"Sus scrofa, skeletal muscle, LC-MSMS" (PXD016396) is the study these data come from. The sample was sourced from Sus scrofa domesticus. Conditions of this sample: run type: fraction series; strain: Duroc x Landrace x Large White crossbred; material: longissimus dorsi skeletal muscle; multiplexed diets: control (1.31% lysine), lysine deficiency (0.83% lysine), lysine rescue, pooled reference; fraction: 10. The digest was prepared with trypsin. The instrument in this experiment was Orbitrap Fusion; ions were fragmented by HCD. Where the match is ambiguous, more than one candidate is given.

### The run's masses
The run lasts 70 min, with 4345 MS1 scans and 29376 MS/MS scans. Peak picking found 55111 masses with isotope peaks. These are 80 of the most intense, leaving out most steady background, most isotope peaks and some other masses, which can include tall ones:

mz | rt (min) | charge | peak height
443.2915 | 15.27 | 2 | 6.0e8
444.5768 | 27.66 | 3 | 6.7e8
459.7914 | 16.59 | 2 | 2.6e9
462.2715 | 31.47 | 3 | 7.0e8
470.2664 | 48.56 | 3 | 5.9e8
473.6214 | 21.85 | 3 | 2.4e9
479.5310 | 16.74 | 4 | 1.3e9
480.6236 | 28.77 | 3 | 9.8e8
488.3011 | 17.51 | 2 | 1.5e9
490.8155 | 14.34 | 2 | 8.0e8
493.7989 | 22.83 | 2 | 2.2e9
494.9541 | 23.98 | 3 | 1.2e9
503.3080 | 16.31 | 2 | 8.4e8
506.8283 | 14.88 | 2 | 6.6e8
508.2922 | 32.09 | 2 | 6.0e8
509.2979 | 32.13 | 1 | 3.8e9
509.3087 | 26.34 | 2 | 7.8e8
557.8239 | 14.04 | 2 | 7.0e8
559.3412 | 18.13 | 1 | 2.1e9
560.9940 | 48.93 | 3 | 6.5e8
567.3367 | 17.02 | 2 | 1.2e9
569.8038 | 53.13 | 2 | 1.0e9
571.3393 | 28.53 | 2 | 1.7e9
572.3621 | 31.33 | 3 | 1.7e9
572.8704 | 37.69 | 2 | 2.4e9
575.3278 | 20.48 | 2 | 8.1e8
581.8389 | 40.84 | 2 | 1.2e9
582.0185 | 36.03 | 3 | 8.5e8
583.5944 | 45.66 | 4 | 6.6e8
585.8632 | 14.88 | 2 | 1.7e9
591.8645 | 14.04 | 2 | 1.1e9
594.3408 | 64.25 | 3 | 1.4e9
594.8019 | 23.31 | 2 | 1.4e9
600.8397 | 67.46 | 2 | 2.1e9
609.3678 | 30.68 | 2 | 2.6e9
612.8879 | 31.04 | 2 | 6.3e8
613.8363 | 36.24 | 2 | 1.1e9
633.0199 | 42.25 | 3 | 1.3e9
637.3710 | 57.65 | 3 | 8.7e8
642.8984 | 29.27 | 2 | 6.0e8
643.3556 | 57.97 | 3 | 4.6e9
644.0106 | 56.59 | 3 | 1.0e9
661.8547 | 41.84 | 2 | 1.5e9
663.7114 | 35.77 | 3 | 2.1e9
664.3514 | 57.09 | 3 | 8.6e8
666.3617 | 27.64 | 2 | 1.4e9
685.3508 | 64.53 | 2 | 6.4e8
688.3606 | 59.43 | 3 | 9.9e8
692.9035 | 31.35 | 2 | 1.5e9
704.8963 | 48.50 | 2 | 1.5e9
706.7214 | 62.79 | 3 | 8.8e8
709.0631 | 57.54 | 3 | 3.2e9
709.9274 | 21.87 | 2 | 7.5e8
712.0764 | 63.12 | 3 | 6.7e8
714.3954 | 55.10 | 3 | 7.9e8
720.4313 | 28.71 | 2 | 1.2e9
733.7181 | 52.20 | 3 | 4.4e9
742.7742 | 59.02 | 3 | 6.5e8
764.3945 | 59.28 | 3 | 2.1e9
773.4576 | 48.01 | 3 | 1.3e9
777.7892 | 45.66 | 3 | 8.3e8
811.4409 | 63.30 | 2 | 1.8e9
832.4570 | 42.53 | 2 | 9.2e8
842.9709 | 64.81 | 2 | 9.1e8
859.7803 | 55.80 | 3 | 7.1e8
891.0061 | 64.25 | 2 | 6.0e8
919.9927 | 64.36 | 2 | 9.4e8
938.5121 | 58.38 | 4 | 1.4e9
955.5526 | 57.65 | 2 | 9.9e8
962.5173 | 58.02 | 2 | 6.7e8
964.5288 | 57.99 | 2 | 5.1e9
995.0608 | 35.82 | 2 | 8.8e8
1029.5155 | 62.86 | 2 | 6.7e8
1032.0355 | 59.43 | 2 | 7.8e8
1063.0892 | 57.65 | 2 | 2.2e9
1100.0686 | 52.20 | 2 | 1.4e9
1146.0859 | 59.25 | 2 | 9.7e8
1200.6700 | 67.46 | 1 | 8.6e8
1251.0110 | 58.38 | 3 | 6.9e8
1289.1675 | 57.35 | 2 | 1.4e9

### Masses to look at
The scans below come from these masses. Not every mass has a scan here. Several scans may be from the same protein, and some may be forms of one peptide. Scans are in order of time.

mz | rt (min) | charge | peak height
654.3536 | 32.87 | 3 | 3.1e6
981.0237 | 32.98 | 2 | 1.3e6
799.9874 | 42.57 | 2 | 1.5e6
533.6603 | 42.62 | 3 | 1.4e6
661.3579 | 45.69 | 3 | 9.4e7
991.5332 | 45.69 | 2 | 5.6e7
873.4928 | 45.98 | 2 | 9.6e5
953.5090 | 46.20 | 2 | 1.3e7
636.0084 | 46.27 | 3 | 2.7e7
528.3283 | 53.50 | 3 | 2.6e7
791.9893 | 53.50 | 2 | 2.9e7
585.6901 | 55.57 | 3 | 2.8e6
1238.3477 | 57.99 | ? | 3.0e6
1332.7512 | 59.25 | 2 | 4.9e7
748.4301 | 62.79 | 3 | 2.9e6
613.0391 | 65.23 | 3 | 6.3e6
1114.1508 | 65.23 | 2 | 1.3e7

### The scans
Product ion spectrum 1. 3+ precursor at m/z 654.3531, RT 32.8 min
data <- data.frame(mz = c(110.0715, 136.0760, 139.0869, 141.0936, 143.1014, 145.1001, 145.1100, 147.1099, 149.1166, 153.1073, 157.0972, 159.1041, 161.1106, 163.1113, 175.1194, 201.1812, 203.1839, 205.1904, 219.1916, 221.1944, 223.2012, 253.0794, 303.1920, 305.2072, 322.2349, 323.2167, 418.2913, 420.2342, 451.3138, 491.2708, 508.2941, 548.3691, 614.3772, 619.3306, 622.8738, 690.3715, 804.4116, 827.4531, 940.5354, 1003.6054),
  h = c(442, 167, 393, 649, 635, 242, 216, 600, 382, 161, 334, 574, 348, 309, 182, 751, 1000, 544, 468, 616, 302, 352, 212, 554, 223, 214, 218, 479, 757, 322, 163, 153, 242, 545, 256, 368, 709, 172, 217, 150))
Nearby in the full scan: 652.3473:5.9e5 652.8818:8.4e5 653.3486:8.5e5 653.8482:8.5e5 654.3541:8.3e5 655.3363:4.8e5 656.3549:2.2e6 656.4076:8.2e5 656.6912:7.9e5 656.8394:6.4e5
Call: (+304.21)-DAQANITNTNYK(+304.21) [confident]
Source protein: Nebulin isoform 3 (A0A481BBQ7)
Fragment assignments:
136.0760 Imm-Y
420.2342 b1
451.3138 y1
491.2708 b2
614.3772 y2
619.3306 b3
690.3715 b4
804.4116 b5

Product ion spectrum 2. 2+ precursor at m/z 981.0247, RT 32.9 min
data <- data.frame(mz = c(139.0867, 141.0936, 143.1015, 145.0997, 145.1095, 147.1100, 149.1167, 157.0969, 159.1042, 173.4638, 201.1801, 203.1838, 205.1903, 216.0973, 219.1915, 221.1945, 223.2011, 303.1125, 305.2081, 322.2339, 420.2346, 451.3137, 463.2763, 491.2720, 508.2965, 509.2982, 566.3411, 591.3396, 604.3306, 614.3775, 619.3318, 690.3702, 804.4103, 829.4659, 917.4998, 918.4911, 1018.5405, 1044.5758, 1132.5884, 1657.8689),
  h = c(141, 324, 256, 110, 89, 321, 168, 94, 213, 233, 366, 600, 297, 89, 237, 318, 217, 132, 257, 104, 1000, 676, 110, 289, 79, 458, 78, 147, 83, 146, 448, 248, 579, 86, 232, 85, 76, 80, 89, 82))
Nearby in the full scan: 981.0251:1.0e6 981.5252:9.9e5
Same neutral mass as scan 1, in a different charge state and at about the same time. The peaks in common include scan 1's b1, b2, b3, b4, b5, y1 and y2.
Call: (+304.21)-DAQANITNTNYK(+304.21) [confident]
Source protein: Nebulin isoform 3 (A0A481BBQ7)
Fragment assignments:
216.0973 int TN
305.2081 whole tag
420.2346 b1
451.3137 y1
463.2763 a2
491.2720 b2
591.3396 a3
614.3775 y2
619.3318 b3
690.3702 b4
804.4103 b5
829.4659 y4
917.4998 b6
1018.5405 b7
1044.5758 y6
1132.5884 b8

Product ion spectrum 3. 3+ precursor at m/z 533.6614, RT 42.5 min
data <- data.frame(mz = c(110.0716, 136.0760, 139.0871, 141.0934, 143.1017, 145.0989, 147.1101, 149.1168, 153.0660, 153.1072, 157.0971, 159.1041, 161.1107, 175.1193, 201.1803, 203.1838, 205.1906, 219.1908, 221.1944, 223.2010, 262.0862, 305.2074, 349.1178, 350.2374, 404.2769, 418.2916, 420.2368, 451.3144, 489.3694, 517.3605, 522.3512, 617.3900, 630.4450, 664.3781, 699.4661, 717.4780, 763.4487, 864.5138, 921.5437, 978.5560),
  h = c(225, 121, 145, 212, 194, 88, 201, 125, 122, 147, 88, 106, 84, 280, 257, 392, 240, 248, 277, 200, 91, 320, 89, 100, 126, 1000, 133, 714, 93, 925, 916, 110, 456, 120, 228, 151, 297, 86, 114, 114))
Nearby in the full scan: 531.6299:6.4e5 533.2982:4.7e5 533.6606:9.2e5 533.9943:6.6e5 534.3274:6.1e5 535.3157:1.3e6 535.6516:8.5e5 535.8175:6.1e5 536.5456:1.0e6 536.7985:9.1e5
Call: (+304.21)-LVLSM(+15.99)NVAK(+304.21) [confident]
Source protein: Nebulin isoform 3 (A0A481BBQ7)
Fragment assignments:
262.0862 int M(+15.99)N
349.1178 int SM(+15.99)N
418.2916 b1
451.3144 y1
489.3694 a2
517.3605 b2
522.3512 y2
630.4450 b3
699.4661 b4-H2O
717.4780 b4
864.5138 b5
978.5560 b6

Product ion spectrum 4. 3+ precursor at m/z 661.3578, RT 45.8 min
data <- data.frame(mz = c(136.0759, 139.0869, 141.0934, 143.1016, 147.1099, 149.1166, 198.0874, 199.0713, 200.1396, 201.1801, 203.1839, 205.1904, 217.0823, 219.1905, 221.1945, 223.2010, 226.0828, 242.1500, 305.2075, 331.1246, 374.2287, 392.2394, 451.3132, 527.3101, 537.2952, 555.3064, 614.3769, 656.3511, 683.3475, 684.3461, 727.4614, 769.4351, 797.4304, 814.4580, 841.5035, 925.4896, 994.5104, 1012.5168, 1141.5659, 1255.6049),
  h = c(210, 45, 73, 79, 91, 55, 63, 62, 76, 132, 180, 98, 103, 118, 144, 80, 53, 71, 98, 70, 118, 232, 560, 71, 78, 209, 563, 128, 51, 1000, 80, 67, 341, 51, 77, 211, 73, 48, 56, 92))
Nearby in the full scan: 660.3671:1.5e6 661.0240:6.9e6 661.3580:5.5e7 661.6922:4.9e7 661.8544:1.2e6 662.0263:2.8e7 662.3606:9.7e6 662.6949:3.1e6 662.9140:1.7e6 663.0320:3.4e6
Call: (+304.21)-SYELQSENLYK(+304.21) [confident]
Source protein: Nebulin isoform 3 (A0A481BBQ7)
Fragment assignments:
136.0759 Imm-Y
199.0713 int SE-H2O
217.0823 int SE
242.1500 int LQ
331.1246 int SEN
392.2394 b1
451.3132 y1
527.3101 a2
537.2952 b2-H2O
555.3064 b2
614.3769 y2
656.3511 a3
684.3461 b3
727.4614 y3
769.4351 a4
797.4304 b4
841.5035 y4
925.4896 b5
994.5104 b6-H2O
1012.5168 b6
1141.5659 b7
1255.6049 b8

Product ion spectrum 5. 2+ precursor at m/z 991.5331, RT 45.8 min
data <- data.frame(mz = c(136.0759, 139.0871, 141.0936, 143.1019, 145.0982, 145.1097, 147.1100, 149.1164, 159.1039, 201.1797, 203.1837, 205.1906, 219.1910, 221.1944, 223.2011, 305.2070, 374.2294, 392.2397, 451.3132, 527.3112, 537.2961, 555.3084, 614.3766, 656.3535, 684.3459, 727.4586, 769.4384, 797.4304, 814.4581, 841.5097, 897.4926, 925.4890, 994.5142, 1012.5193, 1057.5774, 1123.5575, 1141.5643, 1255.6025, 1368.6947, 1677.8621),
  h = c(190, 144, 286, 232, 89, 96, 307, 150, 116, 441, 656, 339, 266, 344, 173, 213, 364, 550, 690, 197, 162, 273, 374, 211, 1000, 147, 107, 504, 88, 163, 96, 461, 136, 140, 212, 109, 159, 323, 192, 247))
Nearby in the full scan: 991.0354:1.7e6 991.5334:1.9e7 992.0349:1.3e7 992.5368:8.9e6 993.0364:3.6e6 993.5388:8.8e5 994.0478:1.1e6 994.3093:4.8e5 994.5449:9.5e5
The same neutral mass as scan 4, at another charge and at about the same time. The peaks in common include scan 4's b5, b6, b7, b8, y1, y2, y3 and y4.
Call: (+304.21)-SYELQSENLYK(+304.21) [confident]
Source protein: Nebulin isoform 3 (A0A481BBQ7)
Fragment assignments:
136.0759 Imm-Y
392.2397 b1
451.3132 y1
527.3112 a2
537.2961 b2-H2O
555.3084 b2
614.3766 y2
656.3535 a3
684.3459 b3
727.4586 y3
769.4384 a4
797.4304 b4
841.5097 y4
897.4926 a5
925.4890 b5
994.5142 b6-H2O
1012.5193 b6
1057.5774 y6
1123.5575 b7-H2O
1141.5643 b7
1255.6025 b8
1368.6947 b9

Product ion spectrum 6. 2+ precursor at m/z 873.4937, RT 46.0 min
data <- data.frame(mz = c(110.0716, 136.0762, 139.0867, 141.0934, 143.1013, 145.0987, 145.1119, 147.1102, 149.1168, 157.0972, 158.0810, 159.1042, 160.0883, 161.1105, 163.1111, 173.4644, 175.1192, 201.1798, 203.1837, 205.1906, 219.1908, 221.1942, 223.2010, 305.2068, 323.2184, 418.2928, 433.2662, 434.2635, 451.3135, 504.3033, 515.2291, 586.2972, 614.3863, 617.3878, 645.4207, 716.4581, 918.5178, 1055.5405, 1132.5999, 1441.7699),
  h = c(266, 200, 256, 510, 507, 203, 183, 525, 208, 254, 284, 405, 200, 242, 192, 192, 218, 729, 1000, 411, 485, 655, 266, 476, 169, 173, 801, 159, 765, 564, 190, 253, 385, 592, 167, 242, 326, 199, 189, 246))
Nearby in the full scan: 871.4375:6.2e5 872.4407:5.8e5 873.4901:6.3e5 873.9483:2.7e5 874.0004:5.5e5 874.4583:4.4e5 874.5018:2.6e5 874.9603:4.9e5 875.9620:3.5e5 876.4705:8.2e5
Call: (+304.21)-QALVSDVDYK(+304.21) [confident]
Source protein: Nebulin isoform 3 (A0A481BBQ7)
Fragment assignments:
136.0762 Imm-Y
433.2662 b1
451.3135 y1
504.3033 b2
614.3863 y2
617.3878 b3
716.4581 b4
918.5178 b6
1132.5999 b8

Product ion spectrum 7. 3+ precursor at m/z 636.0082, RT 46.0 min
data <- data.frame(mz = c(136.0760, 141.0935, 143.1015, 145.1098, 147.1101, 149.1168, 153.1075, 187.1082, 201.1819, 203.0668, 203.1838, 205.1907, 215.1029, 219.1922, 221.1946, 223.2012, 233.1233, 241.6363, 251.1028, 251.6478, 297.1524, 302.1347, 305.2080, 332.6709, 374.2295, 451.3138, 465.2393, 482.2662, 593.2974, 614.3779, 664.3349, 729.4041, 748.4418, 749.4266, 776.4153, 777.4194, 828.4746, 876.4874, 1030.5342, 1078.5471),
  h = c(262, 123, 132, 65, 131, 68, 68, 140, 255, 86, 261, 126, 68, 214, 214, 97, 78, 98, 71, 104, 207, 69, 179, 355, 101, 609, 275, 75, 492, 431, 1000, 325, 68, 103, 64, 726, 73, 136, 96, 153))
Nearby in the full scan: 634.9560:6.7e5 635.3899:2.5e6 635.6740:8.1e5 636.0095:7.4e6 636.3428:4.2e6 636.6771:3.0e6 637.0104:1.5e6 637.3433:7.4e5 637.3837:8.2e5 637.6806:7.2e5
Compared with scan 6, this peptide measures about 160.03 Da heavier. Shared peaks include that scan's y1 and y2. Moved by the same mass: scan 6's b1 to 593.2974 (b2 here), b2 to 664.3349 (b3 here), b3 to 777.4194 (b4 here), b4 to 876.4874 (b5 here), b6 to 1078.5471 (b7 here).
Call: (+304.21)-C(+57.02)QALVSDVDYK(+304.21) [confident]
Source protein: Nebulin isoform 3 (A0A481BBQ7)
Fragment assignments:
136.0760 Imm-Y
187.1082 int VS
203.0668 int SD
215.1029 int DV
302.1347 int VSD
305.2080 whole tag
451.3138 y1
465.2393 b1
593.2974 b2
614.3779 y2
664.3349 b3
729.4041 y3
749.4266 a4
777.4194 b4
828.4746 y4
876.4874 b5
1030.5342 y6
1078.5471 b7

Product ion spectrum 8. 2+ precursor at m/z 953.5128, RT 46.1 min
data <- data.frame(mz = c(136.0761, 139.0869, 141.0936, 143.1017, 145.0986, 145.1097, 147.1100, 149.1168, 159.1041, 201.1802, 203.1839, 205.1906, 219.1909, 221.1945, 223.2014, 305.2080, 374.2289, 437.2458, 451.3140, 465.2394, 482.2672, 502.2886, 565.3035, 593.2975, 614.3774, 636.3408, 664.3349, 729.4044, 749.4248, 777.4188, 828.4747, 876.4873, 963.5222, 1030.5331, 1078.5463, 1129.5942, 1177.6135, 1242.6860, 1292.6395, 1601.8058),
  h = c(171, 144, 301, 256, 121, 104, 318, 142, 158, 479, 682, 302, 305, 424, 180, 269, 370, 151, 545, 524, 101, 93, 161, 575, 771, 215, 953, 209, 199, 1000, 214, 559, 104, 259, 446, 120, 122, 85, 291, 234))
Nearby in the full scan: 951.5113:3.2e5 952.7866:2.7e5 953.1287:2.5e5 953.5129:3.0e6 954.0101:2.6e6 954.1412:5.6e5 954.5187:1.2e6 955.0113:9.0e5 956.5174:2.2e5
The same neutral mass as scan 7, in a different charge state and at about the same time. Recurring here: that scan's b4, b5, b7, y1, y2, y3, y4 and y6.
Call: (+304.21)-C(+57.02)QALVSDVDYK(+304.21) [confident]
Source protein: Nebulin isoform 3 (A0A481BBQ7)
Fragment assignments:
136.0761 Imm-Y
437.2458 a1
451.3140 y1
465.2394 b1
565.3035 y7^2
593.2975 b2
614.3774 y2
636.3408 a3
664.3349 b3
729.4044 y3
749.4248 a4
777.4188 b4
828.4747 y4
876.4873 b5
963.5222 b6
1030.5331 y6
1078.5463 b7
1129.5942 y7
1177.6135 b8
1242.6860 y8
1292.6395 b9

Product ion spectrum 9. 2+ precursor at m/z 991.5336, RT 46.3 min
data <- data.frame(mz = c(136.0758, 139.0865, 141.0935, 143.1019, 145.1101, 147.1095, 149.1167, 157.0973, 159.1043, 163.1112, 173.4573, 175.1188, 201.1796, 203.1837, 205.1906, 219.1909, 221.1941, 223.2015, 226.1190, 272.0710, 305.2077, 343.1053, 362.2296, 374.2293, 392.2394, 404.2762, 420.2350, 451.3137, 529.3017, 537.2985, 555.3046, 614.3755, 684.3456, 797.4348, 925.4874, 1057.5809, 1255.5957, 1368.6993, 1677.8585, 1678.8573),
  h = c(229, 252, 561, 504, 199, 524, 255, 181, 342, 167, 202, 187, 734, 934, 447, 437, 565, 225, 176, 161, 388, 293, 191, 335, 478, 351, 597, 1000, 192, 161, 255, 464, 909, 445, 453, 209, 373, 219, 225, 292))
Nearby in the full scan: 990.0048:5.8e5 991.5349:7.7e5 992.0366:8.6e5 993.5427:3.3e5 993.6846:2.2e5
The same precursor as scan 5 and at about the same time. Shared peaks include scan 5's b3, b4, b5, b8, b9, y1, y2 and y6.
Call: (+304.21)-SYELQSENLYK(+304.21) [confident]
Source protein: Nebulin isoform 3 (A0A481BBQ7)
Fragment assignments:
136.0758 Imm-Y
392.2394 b1
451.3137 y1
529.3017 y6^2
537.2985 b2-H2O
555.3046 b2
614.3755 y2
684.3456 b3
797.4348 b4
925.4874 b5
1057.5809 y6
1255.5957 b8
1368.6993 b9

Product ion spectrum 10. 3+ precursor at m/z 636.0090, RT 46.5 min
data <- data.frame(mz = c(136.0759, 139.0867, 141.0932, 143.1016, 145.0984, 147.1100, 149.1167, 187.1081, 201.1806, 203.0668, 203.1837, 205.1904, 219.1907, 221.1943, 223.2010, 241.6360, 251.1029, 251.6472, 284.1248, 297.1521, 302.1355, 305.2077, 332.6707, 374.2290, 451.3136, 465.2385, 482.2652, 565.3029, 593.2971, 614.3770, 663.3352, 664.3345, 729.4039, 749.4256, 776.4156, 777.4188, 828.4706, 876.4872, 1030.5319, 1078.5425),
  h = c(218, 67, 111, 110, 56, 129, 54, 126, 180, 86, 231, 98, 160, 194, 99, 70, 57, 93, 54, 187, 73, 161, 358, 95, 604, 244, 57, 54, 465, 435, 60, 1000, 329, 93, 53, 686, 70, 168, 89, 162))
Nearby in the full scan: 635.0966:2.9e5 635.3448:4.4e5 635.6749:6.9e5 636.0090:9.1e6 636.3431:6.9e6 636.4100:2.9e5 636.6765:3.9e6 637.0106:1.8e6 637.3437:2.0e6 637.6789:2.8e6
Same precursor as scan 7 and at about the same time. Recurring here: that scan's b4, b5, b7, y1, y2, y3, y4 and y6.
Call: (+304.21)-C(+57.02)QALVSDVDYK(+304.21) [confident]
Source protein: Nebulin isoform 3 (A0A481BBQ7)
Fragment assignments:
136.0759 Imm-Y
187.1081 int VS
203.0668 int SD
305.2077 whole tag
451.3136 y1
465.2385 b1
565.3029 y7^2
593.2971 b2
614.3770 y2
664.3345 b3
729.4039 y3
749.4256 a4
777.4188 b4
828.4706 y4
876.4872 b5
1030.5319 y6
1078.5425 b7

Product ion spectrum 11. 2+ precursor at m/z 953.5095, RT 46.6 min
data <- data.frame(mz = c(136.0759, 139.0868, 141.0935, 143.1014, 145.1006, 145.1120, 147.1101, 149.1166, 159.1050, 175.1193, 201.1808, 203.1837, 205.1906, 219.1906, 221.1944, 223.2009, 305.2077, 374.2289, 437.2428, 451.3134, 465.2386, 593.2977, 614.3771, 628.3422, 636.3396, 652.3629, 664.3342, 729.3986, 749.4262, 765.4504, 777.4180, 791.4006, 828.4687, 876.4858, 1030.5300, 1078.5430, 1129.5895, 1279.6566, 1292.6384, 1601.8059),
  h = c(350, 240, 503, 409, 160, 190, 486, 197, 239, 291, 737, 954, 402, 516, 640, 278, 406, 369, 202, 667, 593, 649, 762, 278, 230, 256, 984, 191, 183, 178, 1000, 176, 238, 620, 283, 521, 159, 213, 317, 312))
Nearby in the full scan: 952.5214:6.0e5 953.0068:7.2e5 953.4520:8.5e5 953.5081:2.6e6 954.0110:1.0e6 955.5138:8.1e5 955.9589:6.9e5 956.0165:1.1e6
Same neutral mass as scan 10, at another charge and at about the same time. Recurring here: scan 10's b4, b5, b7, y1, y2, y3, y4 and y6.
Call: (+304.21)-C(+57.02)QALVSDVDYK(+304.21) [confident]
Source protein: Nebulin isoform 3 (A0A481BBQ7)
Fragment assignments:
136.0759 Imm-Y
305.2077 whole tag
437.2428 a1
451.3134 y1
465.2386 b1
593.2977 b2
614.3771 y2
636.3396 a3
664.3342 b3
729.3986 y3
749.4262 a4
777.4180 b4
828.4687 y4
876.4858 b5
1030.5300 y6
1078.5430 b7
1129.5895 y7
1292.6384 b9

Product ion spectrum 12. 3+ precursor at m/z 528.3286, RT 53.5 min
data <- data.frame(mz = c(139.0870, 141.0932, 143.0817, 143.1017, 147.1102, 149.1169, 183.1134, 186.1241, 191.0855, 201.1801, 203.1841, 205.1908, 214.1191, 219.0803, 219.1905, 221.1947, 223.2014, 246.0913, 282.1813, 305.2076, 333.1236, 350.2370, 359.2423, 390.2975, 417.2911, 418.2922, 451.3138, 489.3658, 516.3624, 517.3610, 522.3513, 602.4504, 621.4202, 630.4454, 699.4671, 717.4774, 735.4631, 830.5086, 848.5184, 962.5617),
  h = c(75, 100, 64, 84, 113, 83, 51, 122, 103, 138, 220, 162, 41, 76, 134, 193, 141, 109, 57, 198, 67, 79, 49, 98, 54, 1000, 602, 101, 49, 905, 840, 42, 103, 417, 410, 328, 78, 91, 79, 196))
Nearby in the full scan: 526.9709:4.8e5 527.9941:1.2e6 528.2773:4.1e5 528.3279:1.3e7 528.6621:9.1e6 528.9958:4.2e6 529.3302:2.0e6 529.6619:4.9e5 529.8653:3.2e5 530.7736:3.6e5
Relative to scan 3, this peptide measures about 16.00 Da lighter. Shared peaks include that scan's b1, b2, b3, b4, y1 and y2. Moved by the same mass: scan 3's b5 to 848.5184, b6 to 962.5617.
Call: (+304.21)-LVLSMNVAK(+304.21) [confident]
Source protein: Nebulin isoform 3 (A0A481BBQ7)
Fragment assignments:
186.1241 int NV-CO
191.0855 int SM-CO
214.1191 int NV
219.0803 int SM
246.0913 int MN
333.1236 int SMN
390.2975 a1
418.2922 b1
451.3138 y1
489.3658 a2
517.3610 b2
522.3513 y2
602.4504 a3
621.4202 y3
630.4454 b3
699.4671 b4-H2O
717.4774 b4
735.4631 y4
830.5086 b5-H2O
848.5184 b5
962.5617 b6

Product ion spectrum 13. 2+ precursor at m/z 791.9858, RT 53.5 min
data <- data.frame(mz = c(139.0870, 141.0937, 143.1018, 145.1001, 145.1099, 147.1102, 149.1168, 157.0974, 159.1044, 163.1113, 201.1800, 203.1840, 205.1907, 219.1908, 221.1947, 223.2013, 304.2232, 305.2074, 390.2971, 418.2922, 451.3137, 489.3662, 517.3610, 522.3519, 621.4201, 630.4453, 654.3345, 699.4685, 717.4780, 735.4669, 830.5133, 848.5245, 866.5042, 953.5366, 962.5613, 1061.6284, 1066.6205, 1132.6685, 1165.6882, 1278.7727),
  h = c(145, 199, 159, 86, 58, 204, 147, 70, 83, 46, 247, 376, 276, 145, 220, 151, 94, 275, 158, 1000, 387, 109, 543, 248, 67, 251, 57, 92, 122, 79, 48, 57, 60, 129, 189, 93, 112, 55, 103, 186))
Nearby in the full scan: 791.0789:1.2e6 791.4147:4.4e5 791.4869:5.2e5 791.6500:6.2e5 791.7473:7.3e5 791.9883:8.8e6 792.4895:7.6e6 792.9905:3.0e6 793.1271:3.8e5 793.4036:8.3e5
The same neutral mass as scan 12, in a different charge state and at about the same time. Recurring here: that scan's b3, b4, b5, b6, y1, y2, y3 and y4.
Call: (+304.21)-LVLSMNVAK(+304.21) [confident]
Source protein: Nebulin isoform 3 (A0A481BBQ7)
Fragment assignments:
390.2971 a1
418.2922 b1
451.3137 y1
489.3662 a2
517.3610 b2
522.3519 y2
621.4201 y3
630.4453 b3
699.4685 b4-H2O
717.4780 b4
735.4669 y4
830.5133 b5-H2O
848.5245 b5
866.5042 y5
953.5366 y6
962.5613 b6
1061.6284 b7
1066.6205 y7
1132.6685 b8
1165.6882 y8

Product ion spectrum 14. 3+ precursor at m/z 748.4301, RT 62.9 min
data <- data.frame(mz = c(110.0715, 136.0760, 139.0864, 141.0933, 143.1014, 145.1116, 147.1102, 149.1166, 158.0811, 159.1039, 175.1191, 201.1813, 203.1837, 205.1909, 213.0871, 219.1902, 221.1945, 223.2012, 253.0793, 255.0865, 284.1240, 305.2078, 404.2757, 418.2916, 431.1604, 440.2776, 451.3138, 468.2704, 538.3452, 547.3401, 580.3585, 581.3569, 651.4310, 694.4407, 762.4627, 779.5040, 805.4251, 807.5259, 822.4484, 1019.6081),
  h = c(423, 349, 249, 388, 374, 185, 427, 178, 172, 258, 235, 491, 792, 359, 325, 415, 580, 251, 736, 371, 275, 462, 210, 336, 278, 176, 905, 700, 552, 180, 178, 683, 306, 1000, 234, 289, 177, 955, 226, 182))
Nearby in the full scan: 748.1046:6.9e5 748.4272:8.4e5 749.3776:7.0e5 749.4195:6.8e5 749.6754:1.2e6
Call: (+304.21)-YILLPDAM(+15.99)NIQLSK(+304.21) [confident]
Source protein: Nebulin isoform 3 (A0A481BBQ7)
Fragment assignments:
136.0760 Imm-Y
284.1240 int PDA
431.1604 int PDAM(+15.99)
440.2776 a1
451.3138 y1
468.2704 b1
538.3452 y2
581.3569 b2
651.4310 y3
694.4407 b3
762.4627 y4-NH3
779.5040 y4
807.5259 b4
1019.6081 b6

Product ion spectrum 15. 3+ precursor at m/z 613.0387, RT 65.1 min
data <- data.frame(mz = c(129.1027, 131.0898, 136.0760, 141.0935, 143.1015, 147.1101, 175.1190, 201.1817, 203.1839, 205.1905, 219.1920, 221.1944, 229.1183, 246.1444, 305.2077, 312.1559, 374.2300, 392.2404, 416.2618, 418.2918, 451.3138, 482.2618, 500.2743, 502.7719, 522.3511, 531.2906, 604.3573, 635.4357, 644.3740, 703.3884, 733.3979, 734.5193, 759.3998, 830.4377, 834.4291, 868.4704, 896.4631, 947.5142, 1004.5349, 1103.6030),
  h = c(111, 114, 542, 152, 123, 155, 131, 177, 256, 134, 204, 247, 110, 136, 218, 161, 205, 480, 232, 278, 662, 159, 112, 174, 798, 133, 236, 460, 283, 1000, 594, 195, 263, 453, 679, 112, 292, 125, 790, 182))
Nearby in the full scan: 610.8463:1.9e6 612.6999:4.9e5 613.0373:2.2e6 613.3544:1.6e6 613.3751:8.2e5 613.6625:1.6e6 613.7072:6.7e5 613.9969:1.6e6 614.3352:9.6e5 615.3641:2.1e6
Call: (+304.21)-SPVDMLGVVLAK(+304.21) [confident]
Source protein: Nebulin isoform 3 (A0A481BBQ7)
Fragment assignments:
312.1559 int PVD
392.2404 b1
451.3138 y1
522.3511 y2
635.4357 y3
703.3884 b4
834.4291 b5
947.5142 b6
1004.5349 b7
1103.6030 b8

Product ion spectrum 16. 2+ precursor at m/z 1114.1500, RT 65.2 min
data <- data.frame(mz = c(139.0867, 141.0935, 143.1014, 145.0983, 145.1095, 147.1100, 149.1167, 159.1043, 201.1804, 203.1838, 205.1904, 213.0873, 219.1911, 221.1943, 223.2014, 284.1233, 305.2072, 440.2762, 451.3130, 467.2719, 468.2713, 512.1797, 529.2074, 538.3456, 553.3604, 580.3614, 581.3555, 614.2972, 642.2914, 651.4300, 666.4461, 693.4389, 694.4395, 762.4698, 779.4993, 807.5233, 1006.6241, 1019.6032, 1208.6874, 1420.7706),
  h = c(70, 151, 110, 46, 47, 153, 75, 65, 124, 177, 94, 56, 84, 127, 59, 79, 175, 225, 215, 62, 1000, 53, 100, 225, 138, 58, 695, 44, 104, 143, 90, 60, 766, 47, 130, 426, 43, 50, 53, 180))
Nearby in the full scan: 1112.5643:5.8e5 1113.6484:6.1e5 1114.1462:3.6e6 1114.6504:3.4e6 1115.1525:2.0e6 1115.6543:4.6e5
Compared with scan 14, the neutral mass is about 15.98 Da lighter. The peaks in common include scan 14's b1, b2, b3, b4, b6, y1, y2 and y3.
Call: (+304.21)-YILLPDAMNIQLSK(+304.21) [confident]
Source protein: Nebulin isoform 3 (A0A481BBQ7)
Fragment assignments:
213.0873 int PD
284.1233 int PDA
440.2762 a1
451.3130 y1
468.2713 b1
529.2074 int PDAMN
538.3456 y2
553.3604 a2
581.3555 b2
642.2914 int PDAMNI
651.4300 y3
666.4461 a3
694.4395 b3
762.4698 y4-NH3
807.5233 b4
1006.6241 y6
1019.6032 b6
1208.6874 y8
1420.7706 y10

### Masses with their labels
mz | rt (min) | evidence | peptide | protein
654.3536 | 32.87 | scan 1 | (+304.21)-DAQANITNTNYK(+304.21) | Nebulin isoform 3 (A0A481BBQ7)
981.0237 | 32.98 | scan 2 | (+304.21)-DAQANITNTNYK(+304.21) | Nebulin isoform 3 (A0A481BBQ7)
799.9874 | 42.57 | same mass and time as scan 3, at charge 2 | (+304.21)-LVLSM(+15.99)NVAK(+304.21) | Nebulin isoform 3 (A0A481BBQ7)
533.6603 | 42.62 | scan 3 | (+304.21)-LVLSM(+15.99)NVAK(+304.21) | Nebulin isoform 3 (A0A481BBQ7)
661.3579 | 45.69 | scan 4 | (+304.21)-SYELQSENLYK(+304.21) | Nebulin isoform 3 (A0A481BBQ7)
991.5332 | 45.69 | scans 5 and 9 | (+304.21)-SYELQSENLYK(+304.21) | Nebulin isoform 3 (A0A481BBQ7)
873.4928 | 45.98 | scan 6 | (+304.21)-QALVSDVDYK(+304.21) | Nebulin isoform 3 (A0A481BBQ7)
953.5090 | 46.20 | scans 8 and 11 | (+304.21)-C(+57.02)QALVSDVDYK(+304.21) | Nebulin isoform 3 (A0A481BBQ7)
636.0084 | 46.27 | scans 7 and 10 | (+304.21)-C(+57.02)QALVSDVDYK(+304.21) | Nebulin isoform 3 (A0A481BBQ7)
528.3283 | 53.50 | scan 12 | (+304.21)-LVLSMNVAK(+304.21) | Nebulin isoform 3 (A0A481BBQ7)
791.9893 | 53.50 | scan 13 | (+304.21)-LVLSMNVAK(+304.21) | Nebulin isoform 3 (A0A481BBQ7)
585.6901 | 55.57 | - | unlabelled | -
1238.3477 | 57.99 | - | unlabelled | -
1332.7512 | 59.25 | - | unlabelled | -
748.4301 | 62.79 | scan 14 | (+304.21)-YILLPDAM(+15.99)NIQLSK(+304.21) | Nebulin isoform 3 (A0A481BBQ7)
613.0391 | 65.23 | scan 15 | (+304.21)-SPVDMLGVVLAK(+304.21) | Nebulin isoform 3 (A0A481BBQ7)
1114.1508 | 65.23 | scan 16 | (+304.21)-YILLPDAMNIQLSK(+304.21) | Nebulin isoform 3 (A0A481BBQ7)

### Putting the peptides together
- Scans 1, 2, 3, 4, 5, 6, 7, 8, 9, 10, 11, 12, 13, 14, 15 and 16: 7 peptides of Nebulin isoform 3 (A0A481BBQ7). These scans cover residues 2098-2109, 2115-2128, 2302-2310, 2330-2341, 2343-2353 and 2374-2384 of its 6704 residues.